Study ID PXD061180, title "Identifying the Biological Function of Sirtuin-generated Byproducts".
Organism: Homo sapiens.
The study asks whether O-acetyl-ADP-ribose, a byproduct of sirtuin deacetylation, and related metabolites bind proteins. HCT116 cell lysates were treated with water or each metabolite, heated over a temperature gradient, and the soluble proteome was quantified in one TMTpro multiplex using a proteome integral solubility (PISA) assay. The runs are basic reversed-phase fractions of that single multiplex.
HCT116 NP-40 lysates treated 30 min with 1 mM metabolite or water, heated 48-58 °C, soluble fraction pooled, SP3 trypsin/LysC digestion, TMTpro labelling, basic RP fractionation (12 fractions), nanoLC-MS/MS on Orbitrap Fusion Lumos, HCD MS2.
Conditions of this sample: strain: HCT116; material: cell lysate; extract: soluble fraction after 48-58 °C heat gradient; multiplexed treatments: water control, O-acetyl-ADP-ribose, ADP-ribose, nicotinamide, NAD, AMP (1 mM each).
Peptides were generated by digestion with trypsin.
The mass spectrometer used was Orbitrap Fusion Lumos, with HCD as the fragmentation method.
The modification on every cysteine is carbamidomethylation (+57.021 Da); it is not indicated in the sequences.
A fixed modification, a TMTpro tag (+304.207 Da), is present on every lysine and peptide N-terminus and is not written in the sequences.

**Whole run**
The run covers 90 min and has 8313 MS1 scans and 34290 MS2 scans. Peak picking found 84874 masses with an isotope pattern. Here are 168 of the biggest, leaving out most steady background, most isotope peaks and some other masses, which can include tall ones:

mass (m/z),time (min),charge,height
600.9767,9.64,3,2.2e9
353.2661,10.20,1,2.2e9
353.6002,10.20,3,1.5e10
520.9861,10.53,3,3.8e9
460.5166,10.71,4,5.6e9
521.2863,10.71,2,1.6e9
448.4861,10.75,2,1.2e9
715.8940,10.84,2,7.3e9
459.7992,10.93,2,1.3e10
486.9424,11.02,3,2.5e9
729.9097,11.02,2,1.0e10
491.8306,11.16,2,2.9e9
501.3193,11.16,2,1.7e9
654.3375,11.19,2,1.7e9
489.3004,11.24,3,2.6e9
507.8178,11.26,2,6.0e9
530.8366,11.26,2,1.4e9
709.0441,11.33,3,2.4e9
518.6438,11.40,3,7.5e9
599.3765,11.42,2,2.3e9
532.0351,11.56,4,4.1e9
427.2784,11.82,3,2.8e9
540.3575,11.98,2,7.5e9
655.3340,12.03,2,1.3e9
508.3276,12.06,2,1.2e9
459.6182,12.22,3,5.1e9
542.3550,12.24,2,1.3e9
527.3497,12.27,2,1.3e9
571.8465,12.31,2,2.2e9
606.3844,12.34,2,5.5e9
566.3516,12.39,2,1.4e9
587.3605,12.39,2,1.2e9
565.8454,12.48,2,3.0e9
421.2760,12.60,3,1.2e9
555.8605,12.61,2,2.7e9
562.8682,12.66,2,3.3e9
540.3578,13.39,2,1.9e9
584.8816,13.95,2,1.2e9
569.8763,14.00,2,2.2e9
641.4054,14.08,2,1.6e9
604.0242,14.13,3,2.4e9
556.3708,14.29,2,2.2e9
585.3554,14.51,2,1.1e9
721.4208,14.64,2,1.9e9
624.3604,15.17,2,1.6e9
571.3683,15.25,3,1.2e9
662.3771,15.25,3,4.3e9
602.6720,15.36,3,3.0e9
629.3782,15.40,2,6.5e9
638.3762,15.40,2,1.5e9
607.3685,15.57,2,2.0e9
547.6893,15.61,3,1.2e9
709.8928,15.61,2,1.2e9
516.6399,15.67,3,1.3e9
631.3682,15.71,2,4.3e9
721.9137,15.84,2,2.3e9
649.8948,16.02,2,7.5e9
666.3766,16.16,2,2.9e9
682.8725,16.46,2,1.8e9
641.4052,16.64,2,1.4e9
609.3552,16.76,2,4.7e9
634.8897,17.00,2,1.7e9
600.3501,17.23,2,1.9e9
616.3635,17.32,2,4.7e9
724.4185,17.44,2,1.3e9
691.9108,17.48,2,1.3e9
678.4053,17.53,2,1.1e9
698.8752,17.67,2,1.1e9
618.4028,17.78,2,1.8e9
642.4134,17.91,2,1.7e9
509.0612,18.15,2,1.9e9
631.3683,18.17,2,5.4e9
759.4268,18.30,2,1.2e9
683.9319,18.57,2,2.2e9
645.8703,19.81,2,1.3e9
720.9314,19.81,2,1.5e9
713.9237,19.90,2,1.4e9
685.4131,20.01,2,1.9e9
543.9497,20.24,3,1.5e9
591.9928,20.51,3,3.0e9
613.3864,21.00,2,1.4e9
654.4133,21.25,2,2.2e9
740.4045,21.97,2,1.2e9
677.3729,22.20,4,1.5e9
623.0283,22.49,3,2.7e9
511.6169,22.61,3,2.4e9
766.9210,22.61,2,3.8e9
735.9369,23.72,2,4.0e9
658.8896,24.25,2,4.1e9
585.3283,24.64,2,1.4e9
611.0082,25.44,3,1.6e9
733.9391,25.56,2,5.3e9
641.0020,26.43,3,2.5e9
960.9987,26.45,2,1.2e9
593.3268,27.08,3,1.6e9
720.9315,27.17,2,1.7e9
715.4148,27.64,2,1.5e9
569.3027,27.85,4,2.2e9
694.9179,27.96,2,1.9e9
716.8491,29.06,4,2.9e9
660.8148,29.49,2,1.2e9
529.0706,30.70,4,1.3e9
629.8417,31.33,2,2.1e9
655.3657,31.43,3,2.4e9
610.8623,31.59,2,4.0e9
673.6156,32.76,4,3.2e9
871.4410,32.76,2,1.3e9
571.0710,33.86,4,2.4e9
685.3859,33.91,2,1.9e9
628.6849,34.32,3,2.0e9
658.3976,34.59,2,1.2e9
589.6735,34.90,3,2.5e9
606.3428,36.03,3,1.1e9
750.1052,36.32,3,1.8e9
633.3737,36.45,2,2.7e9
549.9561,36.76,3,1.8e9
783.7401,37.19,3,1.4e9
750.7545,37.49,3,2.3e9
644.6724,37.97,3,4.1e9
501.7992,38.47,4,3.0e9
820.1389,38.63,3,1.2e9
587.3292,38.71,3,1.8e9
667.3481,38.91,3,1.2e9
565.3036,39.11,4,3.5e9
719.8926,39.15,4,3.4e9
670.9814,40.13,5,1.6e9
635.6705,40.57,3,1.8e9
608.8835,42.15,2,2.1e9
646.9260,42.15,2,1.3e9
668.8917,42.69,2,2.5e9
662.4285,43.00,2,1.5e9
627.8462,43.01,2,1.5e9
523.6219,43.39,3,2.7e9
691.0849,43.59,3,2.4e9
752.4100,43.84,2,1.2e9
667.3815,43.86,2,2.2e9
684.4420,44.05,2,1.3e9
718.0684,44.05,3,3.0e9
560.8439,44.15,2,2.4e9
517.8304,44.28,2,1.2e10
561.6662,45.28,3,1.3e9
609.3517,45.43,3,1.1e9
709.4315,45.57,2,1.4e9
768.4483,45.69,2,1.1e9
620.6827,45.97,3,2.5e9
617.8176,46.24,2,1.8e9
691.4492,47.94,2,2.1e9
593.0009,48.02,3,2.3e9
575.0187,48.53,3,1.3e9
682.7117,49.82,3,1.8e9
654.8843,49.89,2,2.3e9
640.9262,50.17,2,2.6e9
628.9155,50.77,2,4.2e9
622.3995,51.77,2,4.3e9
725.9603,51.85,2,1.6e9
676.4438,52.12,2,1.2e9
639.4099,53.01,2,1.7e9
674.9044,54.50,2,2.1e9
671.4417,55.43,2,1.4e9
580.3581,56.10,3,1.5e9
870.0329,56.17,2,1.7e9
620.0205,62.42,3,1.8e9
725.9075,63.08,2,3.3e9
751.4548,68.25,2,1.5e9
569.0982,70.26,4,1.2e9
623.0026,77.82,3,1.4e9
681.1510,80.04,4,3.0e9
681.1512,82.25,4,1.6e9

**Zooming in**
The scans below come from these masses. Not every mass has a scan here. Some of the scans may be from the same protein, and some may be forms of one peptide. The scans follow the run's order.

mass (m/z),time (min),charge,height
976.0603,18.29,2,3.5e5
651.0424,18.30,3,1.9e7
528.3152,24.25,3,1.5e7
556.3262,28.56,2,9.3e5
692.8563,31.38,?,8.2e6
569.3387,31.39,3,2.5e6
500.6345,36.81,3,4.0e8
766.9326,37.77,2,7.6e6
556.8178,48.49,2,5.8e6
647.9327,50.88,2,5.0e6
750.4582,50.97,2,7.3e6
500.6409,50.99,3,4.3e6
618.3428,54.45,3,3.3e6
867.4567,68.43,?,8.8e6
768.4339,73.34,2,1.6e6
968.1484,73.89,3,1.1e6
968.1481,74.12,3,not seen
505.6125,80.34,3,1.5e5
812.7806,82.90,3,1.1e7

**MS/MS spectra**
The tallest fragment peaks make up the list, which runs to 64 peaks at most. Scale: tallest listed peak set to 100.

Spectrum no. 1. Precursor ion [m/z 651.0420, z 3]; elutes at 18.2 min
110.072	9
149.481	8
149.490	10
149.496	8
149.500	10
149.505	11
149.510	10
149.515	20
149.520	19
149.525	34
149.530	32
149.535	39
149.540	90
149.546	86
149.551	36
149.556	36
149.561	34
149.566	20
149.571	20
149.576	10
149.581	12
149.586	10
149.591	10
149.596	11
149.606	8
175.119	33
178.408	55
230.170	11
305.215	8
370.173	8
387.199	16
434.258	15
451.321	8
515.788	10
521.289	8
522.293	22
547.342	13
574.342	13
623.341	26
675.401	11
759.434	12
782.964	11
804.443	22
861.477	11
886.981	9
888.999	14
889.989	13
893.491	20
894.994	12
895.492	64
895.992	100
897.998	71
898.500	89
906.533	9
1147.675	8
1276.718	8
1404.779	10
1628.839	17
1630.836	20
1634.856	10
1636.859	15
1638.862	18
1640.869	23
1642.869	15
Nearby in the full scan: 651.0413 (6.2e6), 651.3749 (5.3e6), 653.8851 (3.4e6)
First choice: EIQELQSKPDR (good, 90%)
Protein: Afadin (AFDN, P55196)
Identified fragments: {"175.119": "y1", "305.215": "tag ion", "370.173": "y3-NH3", "387.199": "y3", "434.258": "b1", "547.342": "b2", "574.342": "y7^2", "675.401": "b3", "759.434": "y10^2", "782.964": "b8^2", "804.443": "b4", "888.999": "b10^2", "906.533": "y5", "1147.675": "y7", "1276.718": "y8", "1404.779": "y9"}

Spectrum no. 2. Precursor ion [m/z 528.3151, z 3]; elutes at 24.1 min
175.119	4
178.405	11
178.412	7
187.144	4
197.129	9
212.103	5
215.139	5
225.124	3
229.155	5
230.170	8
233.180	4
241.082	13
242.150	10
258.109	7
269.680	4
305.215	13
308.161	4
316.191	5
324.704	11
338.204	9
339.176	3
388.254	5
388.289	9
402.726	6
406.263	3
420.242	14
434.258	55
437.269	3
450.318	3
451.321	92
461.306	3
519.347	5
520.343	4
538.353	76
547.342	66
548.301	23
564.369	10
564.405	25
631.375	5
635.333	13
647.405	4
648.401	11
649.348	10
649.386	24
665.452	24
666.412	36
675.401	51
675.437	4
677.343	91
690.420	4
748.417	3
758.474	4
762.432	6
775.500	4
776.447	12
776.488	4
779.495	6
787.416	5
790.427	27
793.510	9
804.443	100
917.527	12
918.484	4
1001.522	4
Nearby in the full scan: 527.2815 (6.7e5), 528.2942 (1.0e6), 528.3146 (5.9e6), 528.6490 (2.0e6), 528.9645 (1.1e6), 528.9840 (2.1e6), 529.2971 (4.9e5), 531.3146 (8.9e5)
Relative to scan 1, this peptide measures about 368.18 Da lighter. Recurring here: that scan's b1, b2, b3 and b4. Shifted by that mass: that scan's y5 to 538.353 (y2 here), y7 to 779.495 (y4 here).
First choice: EIQELQSK (firm, 99%)
Protein: Afadin (AFDN, P55196)
Identified fragments: {"242.150": "internal IQ", "258.109": "internal QE", "269.680": "y2^2", "305.215": "tag ion", "324.704": "y3-H2O^2", "406.263": "a1", "434.258": "b1", "451.321": "y1", "519.347": "a2", "520.343": "y2-H2O", "538.353": "y2", "547.342": "b2", "647.405": "a3", "648.401": "y3-H2O", "649.386": "y3-NH3", "666.412": "y3", "675.401": "b3", "776.447": "a4", "779.495": "y4", "787.416": "b4-NH3", "804.443": "b4", "917.527": "b5"}

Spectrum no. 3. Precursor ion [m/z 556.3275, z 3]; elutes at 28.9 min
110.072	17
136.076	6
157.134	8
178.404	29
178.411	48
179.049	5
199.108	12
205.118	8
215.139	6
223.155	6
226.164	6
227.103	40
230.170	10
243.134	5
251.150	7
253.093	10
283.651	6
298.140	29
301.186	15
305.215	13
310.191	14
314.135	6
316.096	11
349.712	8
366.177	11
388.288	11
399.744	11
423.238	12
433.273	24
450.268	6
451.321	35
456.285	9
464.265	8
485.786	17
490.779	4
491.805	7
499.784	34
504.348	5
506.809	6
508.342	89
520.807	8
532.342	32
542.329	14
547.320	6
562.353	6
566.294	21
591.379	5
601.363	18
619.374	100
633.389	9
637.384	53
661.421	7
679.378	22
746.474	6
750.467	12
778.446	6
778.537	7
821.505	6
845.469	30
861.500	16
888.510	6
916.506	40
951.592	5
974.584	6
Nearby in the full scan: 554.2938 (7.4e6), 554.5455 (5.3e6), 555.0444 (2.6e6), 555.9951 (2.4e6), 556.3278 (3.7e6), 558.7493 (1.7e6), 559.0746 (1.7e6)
First choice: QVSPEALEGK isolated at M+1 (firm, 99%)
Protein: DNA excision repair protein ERCC-5 (ERCC5, P28715)
Identified fragments: {"199.108": "internal PE-CO", "215.139": "internal LE-CO", "226.164": "y1^2", "227.103": "internal PE", "243.134": "internal LE", "298.140": "internal PEA", "305.215": "tag ion", "310.191": "y3-H2O^2", "314.135": "internal SPE", "433.273": "b1", "451.321": "y1", "504.348": "a2", "508.342": "y2", "532.342": "b2", "591.379": "a3", "601.363": "b3-H2O", "619.374": "b3", "637.384": "y3", "750.467": "y4", "821.505": "y5", "845.469": "b5", "888.510": "a6", "916.506": "b6"}

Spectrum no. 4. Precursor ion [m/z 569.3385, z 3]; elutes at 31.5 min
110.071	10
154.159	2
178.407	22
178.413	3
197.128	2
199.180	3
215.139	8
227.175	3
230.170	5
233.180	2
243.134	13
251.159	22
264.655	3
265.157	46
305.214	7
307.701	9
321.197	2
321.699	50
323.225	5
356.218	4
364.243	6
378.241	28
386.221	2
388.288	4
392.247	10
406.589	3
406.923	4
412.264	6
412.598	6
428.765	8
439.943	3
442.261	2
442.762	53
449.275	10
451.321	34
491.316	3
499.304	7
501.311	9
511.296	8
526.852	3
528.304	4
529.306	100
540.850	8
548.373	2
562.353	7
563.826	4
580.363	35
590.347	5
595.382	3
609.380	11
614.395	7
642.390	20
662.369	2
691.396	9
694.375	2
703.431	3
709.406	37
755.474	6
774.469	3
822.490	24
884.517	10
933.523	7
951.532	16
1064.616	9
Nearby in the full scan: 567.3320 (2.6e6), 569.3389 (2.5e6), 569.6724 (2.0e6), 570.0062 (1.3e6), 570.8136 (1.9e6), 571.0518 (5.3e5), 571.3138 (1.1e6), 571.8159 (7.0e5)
First choice: SHILELEEK (firm, 99%)
Protein: E3 ubiquitin-protein ligase TRIM38 (TRIM38, O00635)
Identified fragments: {"110.071": "immonium H", "199.180": "internal IL-CO", "215.139": "internal LE-CO", "227.175": "internal IL", "243.134": "internal LE", "265.157": "b2^2", "305.214": "tag ion", "321.699": "b3^2", "356.218": "internal ILE", "378.241": "b4^2", "392.247": "b1", "442.762": "b5^2", "451.321": "y1", "499.304": "b6^2", "501.311": "a2", "511.296": "b2-H2O", "529.306": "b2", "562.353": "y2-H2O", "563.826": "b7^2", "580.363": "y2", "614.395": "a3", "642.390": "b3", "691.396": "y3-H2O", "709.406": "y3", "755.474": "b4", "822.490": "y4", "884.517": "b5", "933.523": "y5-H2O", "951.532": "y5", "1064.616": "y6"}

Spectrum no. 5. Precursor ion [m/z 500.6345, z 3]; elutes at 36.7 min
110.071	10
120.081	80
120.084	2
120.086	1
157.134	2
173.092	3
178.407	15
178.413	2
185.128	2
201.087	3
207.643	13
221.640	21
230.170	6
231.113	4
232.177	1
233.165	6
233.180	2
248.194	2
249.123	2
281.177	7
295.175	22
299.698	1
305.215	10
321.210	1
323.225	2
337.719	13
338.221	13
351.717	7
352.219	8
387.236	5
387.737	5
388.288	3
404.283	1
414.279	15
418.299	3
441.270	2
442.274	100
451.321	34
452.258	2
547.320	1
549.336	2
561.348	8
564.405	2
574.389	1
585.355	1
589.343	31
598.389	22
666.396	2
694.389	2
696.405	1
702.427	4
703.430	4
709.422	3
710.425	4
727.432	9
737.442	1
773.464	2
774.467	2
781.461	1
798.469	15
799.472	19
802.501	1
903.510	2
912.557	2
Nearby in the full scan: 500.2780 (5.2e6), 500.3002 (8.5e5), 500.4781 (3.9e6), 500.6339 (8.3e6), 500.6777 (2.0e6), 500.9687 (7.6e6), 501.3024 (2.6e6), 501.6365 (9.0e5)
First choice: LFHAEFK (tentative, 50%) / LFAHEFK (speculative, 25%) / none of these (speculative, 25%)
Identified fragments under the best match: {"110.071": "immonium H", "120.081": "immonium F", "299.698": "y2^2", "305.215": "tag ion", "351.717": "b3^2", "387.236": "b4^2", "418.299": "b1", "451.321": "y1", "598.389": "y2", "702.427": "b3", "709.422": "y3-H2O", "727.432": "y3", "773.464": "b4", "774.467": "b4 iso1", "798.469": "y4"}

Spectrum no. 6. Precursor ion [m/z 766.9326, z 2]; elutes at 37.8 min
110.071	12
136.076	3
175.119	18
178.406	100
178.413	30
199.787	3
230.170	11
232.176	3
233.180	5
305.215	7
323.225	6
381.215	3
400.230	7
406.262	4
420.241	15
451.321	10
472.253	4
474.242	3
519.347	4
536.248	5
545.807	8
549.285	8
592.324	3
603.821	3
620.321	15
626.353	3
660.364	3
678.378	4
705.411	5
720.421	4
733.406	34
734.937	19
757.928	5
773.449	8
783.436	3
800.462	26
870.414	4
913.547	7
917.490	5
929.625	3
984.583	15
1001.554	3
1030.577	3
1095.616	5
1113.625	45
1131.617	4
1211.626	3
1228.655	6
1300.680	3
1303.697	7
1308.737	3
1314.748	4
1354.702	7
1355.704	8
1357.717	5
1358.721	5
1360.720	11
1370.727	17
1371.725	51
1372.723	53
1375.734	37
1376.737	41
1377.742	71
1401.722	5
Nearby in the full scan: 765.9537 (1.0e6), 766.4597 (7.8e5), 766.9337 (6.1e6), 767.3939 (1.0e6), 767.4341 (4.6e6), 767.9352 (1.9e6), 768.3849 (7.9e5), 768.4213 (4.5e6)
First choice: DEALPSLTQVR (firm, 99%)
Protein: DNA excision repair protein ERCC-5 (ERCC5, P28715)
Identified fragments: {"175.119": "y1", "305.215": "tag ion", "420.241": "b1", "549.285": "b2", "592.324": "a3", "620.321": "b3", "626.353": "internal PSLTQV", "705.411": "a4", "733.406": "b4", "757.928": "p-H2O^2", "783.436": "y7-NH3", "800.462": "y7", "913.547": "y8", "917.490": "b6", "984.583": "y9", "1030.577": "b7", "1095.616": "y10-H2O", "1113.625": "y10", "1131.617": "b8"}

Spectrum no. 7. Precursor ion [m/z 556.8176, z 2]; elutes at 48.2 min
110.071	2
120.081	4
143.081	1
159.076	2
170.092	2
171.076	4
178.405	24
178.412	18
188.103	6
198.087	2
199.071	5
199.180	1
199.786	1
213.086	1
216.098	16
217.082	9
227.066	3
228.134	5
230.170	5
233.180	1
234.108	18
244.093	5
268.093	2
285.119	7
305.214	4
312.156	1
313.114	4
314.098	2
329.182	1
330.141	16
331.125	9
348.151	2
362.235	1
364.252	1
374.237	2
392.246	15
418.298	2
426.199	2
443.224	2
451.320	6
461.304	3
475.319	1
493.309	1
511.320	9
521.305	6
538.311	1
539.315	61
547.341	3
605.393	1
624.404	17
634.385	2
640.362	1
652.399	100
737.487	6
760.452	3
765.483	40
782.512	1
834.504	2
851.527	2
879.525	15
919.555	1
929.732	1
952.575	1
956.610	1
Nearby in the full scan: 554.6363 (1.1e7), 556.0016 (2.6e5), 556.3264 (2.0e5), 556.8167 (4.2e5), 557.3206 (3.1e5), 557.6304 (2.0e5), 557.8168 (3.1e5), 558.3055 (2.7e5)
First choice: SFLLNTN (good, 95%)
Protein: FHF complex subunit HOOK-interacting protein 1B (FHIP1B, Q8N612) (or a close relative)
Identified fragments: {"120.081": "immonium F", "216.098": "y2-H2O", "217.082": "y2-NH3", "228.134": "internal LN", "234.108": "y2", "305.214": "tag ion", "329.182": "internal LNT", "330.141": "y3-H2O", "331.125": "y3-NH3", "348.151": "y3", "364.252": "a1", "392.246": "b1", "443.224": "y4-H2O", "511.320": "a2", "521.305": "b2-H2O", "539.315": "b2", "624.404": "a3", "634.385": "b3-H2O", "652.399": "b3", "737.487": "a4", "765.483": "b4", "851.527": "a5", "879.525": "b5"}

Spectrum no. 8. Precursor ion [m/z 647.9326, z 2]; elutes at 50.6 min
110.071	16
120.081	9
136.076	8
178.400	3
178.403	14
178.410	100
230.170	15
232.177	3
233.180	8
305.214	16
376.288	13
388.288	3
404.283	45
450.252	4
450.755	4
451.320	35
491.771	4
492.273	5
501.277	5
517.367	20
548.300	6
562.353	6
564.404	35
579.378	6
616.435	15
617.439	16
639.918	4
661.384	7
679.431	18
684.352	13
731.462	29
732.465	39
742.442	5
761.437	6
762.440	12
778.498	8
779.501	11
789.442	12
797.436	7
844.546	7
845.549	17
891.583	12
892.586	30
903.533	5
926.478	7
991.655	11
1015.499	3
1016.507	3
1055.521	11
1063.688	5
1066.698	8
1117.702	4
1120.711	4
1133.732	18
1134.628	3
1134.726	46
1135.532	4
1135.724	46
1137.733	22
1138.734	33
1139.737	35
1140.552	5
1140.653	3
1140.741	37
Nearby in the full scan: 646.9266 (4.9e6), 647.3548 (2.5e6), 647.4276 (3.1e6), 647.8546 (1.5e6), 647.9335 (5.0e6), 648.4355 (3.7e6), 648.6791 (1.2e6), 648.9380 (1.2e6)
First choice: unknown
Seems to contain ions of: YSEIEEFYQK (3+), giving y1 451.320, y2 579.378, b3 684.352, y3 742.442, b4 797.436, b5 926.478, b6 1055.521

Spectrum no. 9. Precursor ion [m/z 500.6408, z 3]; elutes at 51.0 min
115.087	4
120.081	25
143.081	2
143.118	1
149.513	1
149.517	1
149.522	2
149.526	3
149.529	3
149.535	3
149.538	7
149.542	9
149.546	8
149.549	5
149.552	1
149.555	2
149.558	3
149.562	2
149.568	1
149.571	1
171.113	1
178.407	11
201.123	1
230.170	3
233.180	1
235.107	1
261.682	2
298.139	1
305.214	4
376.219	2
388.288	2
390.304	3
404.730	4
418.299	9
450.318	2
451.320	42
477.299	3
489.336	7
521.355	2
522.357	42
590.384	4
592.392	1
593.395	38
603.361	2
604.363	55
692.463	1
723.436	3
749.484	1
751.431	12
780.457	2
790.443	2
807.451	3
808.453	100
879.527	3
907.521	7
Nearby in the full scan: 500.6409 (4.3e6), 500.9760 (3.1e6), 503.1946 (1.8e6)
First choice: LADFGVAAK (firm, 99%)
Protein: Mitogen-activated protein kinase kinase kinase kinase 5 (MAP4K5, Q9Y4K4)
Identified fragments: {"115.087": "internal AA-CO", "120.081": "immonium F", "143.081": "internal AA", "143.118": "internal VA-CO", "171.113": "internal VA", "261.682": "y2^2", "305.214": "tag ion", "390.304": "a1", "418.299": "b1", "451.320": "y1", "489.336": "b2", "522.357": "y2", "593.395": "y3", "604.363": "b3", "692.463": "y4", "723.436": "a4", "749.484": "y5", "751.431": "b4", "780.457": "a5", "790.443": "b5-H2O", "808.453": "b5", "879.527": "y6-NH3", "907.521": "b6"}

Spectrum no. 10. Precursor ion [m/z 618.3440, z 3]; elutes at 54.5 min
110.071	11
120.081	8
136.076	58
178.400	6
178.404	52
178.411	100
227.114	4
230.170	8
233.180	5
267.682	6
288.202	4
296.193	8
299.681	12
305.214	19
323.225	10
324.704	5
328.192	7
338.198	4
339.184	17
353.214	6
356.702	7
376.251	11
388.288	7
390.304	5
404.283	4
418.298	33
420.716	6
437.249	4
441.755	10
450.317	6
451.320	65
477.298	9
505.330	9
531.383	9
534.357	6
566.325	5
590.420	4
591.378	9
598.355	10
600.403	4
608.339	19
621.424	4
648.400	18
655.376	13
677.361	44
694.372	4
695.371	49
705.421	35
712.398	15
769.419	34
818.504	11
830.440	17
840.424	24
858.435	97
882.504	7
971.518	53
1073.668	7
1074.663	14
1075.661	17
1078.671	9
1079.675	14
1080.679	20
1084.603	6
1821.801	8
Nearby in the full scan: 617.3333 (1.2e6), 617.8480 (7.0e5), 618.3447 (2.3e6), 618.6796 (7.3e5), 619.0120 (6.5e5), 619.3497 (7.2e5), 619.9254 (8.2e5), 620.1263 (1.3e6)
First choice: ATMSYLLGGGM[+15.9949]K (firm, 99%)
Protein: Tetratricopeptide repeat protein 19, mitochondrial (TTC19, Q6DKK2)
Identified fragments: {"136.076": "immonium Y", "267.682": "y2-CH4SO^2", "296.193": "y3-CH4SO^2", "299.681": "y2^2", "305.214": "tag ion", "324.704": "y4-CH4SO^2", "328.192": "y3^2", "356.702": "y4^2", "376.251": "b1", "441.755": "y6^2", "451.320": "y1", "477.298": "b2", "534.357": "y2-CH4SO", "591.378": "y3-CH4SO", "598.355": "y2", "608.339": "b3", "648.400": "y4-CH4SO", "655.376": "y3", "677.361": "b4-H2O", "695.371": "b4", "705.421": "y5-CH4SO", "712.398": "y4", "769.419": "y5", "818.504": "y6-CH4SO", "830.440": "a5", "840.424": "b5-H2O", "858.435": "b5", "882.504": "y6", "971.518": "b6", "1084.603": "b7"}

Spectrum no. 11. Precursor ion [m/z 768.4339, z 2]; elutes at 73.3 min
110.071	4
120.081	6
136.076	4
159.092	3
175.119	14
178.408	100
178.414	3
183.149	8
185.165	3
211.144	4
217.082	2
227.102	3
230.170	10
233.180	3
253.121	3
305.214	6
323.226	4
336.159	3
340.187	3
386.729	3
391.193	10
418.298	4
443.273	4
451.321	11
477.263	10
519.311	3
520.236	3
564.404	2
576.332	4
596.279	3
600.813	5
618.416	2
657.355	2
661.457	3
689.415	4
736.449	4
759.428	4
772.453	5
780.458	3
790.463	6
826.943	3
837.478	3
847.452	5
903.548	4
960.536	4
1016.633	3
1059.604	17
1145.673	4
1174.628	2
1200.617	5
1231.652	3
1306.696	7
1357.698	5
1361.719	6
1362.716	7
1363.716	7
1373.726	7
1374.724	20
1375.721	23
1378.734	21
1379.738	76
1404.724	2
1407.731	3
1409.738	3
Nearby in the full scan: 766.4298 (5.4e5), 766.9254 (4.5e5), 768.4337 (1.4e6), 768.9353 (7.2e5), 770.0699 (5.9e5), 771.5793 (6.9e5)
First choice: GDVLTLLESER (firm, 99%)
Protein: Small ribosomal subunit protein eS28 (RPS28, P62857)
Identified fragments: {"175.119": "y1", "305.214": "tag ion", "391.193": "y3", "477.263": "b2", "520.236": "y4", "576.332": "b3", "689.415": "b4", "759.428": "p-H2O^2", "772.453": "b5-H2O", "790.463": "b5", "847.452": "y7", "903.548": "b6", "960.536": "y8", "1016.633": "b7", "1059.604": "y9", "1145.673": "b8", "1174.628": "y10"}

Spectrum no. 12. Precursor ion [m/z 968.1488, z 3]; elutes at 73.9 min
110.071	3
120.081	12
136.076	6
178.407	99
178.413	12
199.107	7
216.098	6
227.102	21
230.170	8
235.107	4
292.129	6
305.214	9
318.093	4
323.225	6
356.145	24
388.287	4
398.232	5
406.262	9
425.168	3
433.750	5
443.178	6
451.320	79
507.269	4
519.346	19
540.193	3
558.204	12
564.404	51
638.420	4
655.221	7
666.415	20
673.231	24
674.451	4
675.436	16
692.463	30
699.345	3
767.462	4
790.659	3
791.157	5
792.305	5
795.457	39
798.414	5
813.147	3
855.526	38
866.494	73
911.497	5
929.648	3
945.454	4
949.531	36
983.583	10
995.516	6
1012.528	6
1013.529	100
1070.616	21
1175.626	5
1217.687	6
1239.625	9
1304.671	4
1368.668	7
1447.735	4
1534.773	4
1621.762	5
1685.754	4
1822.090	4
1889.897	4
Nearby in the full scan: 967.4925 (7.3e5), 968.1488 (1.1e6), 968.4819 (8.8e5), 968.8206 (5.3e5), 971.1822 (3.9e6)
First choice: TLFEAM[+15.9949]PEESDDFSQYQLK (firm, 99%)
Protein: DNA excision repair protein ERCC-5 (ERCC5, P28715)
Identified fragments: {"120.081": "immonium F", "136.076": "immonium Y", "199.107": "internal PE-CO", "216.098": "internal SQ", "227.102": "internal PE", "235.107": "internal FS", "292.129": "internal QY", "305.214": "tag ion", "318.093": "internal SDD", "356.145": "internal PEE", "406.262": "b1", "443.178": "internal PEES", "451.320": "y1", "519.346": "b2", "558.204": "internal PEESD", "564.404": "y2", "638.420": "a3", "666.415": "b3", "673.231": "internal PEESDD", "674.451": "y3-H2O", "675.436": "y3-NH3", "692.463": "y3", "767.462": "a4", "795.457": "b4", "855.526": "y4", "866.494": "b5", "945.454": "y13^2", "949.531": "b6-CH4SO", "983.583": "y5", "995.516": "b6-H2O", "1013.529": "b6", "1070.616": "y6", "1175.626": "b8-CH4SO", "1217.687": "y7", "1239.625": "b8", "1304.671": "b9-CH4SO", "1368.668": "b9", "1447.735": "y9", "1534.773": "y10", "1621.762": "b12-CH4SO", "1685.754": "b12", "1889.897": "y13"}

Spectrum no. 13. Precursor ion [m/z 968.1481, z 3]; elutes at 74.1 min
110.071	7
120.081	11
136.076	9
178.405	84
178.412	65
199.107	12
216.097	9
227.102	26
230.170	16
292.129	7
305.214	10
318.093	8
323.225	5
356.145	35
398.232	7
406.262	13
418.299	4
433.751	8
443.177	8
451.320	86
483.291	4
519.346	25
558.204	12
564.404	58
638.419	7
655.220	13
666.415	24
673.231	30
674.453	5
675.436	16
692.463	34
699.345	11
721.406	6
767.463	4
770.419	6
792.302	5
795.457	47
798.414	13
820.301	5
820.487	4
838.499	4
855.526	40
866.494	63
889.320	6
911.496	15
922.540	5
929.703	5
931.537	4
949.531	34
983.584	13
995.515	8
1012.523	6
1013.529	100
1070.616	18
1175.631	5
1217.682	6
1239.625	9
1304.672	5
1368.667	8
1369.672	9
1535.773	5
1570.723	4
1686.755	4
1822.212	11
Same precursor as scan 12 and at about the same time. Recurring here: scan 12's b9, y1, y2, y3, y4, y5, y6 and y7.
First choice: TLFEAM[+15.9949]PEESDDFSQYQLK (firm, 99%)
Protein: DNA excision repair protein ERCC-5 (ERCC5, P28715)
Identified fragments: {"120.081": "immonium F", "136.076": "immonium Y", "199.107": "internal PE-CO", "216.097": "internal SQ", "227.102": "internal PE", "292.129": "internal QY", "305.214": "tag ion", "318.093": "internal SDD", "356.145": "internal PEE", "406.262": "b1", "443.177": "internal PEES", "451.320": "y1", "519.346": "b2", "558.204": "internal PEESD", "564.404": "y2", "638.419": "a3", "666.415": "b3", "673.231": "internal PEESDD", "674.453": "y3-H2O", "675.436": "y3-NH3", "692.463": "y3", "767.463": "a4", "795.457": "b4", "838.499": "y4-NH3", "855.526": "y4", "866.494": "b5", "949.531": "b6-CH4SO", "983.584": "y5", "995.515": "b6-H2O", "1013.529": "b6", "1070.616": "y6", "1175.631": "b8-CH4SO", "1217.682": "y7", "1239.625": "b8", "1304.672": "b9-CH4SO", "1368.667": "b9", "1369.672": "b9 iso1", "1570.723": "b11"}

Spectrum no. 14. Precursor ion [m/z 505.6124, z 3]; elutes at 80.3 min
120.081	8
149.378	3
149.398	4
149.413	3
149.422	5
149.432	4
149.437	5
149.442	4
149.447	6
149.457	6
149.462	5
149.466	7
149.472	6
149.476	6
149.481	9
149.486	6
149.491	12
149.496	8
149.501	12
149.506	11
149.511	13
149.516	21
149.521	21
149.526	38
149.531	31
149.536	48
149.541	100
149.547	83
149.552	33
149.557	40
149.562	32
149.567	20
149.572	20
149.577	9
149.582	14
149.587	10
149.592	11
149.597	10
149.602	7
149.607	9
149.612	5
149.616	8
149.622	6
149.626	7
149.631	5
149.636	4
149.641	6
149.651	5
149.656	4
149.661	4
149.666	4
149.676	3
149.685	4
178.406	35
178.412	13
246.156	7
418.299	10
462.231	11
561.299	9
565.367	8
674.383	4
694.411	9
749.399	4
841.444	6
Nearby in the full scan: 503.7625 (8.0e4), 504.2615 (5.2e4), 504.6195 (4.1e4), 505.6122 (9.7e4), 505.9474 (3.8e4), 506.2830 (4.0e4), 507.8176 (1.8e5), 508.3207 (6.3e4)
First choice: LFEM[+15.9949]LVSEAR (good, 90%)
Protein: FHF complex subunit HOOK-interacting protein 1B (FHIP1B, Q8N612)
Identified fragments: {"120.081": "immonium F", "246.156": "y2", "418.299": "b1", "462.231": "y4", "561.299": "y5", "565.367": "b2", "674.383": "y6", "694.411": "b3", "841.444": "b4"}

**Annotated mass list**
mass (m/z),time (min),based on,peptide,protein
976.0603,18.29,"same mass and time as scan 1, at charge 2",EIQELQSKPDR,AFDN
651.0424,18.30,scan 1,EIQELQSKPDR,AFDN
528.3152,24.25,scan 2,EIQELQSK,AFDN
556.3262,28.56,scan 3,QVSPEALEGK isolated at M+1,ERCC5
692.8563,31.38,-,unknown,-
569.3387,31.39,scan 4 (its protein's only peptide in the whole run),SHILELEEK,TRIM38 (rests on one peptide)
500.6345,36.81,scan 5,LFHAEFK (only a guess),-
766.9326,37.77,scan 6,DEALPSLTQVR,ERCC5
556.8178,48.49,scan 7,SFLLNTN,FHIP1B (or a close relative)
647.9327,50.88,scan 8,unknown,-
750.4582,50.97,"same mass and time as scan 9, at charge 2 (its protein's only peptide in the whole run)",LADFGVAAK,MAP4K5 (rests on one peptide)
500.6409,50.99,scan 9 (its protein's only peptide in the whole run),LADFGVAAK,MAP4K5 (rests on one peptide)
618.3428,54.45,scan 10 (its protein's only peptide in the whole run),ATMSYLLGGGM[+15.9949]K,TTC19 (rests on one peptide)
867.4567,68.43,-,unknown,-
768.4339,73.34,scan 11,GDVLTLLESER,RPS28
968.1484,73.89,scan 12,TLFEAM[+15.9949]PEESDDFSQYQLK,ERCC5
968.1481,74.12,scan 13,TLFEAM[+15.9949]PEESDDFSQYQLK,ERCC5
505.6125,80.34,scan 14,LFEM[+15.9949]LVSEAR,FHIP1B
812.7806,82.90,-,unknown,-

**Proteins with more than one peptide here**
- Scans 1 and 2: 2 peptides of Afadin (AFDN, P55196). These scans cover residues 1539-1549 of its 1824 residues.
- Scans 3, 6, 12 and 13: 3 peptides of DNA excision repair protein ERCC-5 (ERCC5, P28715). These scans cover residues 16-25, 128-138 and 217-235 of its 1186 residues.
- Scans 7 and 14: 2 peptides of FHF complex subunit HOOK-interacting protein 1B (FHIP1B, Q8N612). These scans cover residues 133-142 and 780-786 of its 972 residues. 1 of the peptides could also come from a close relative.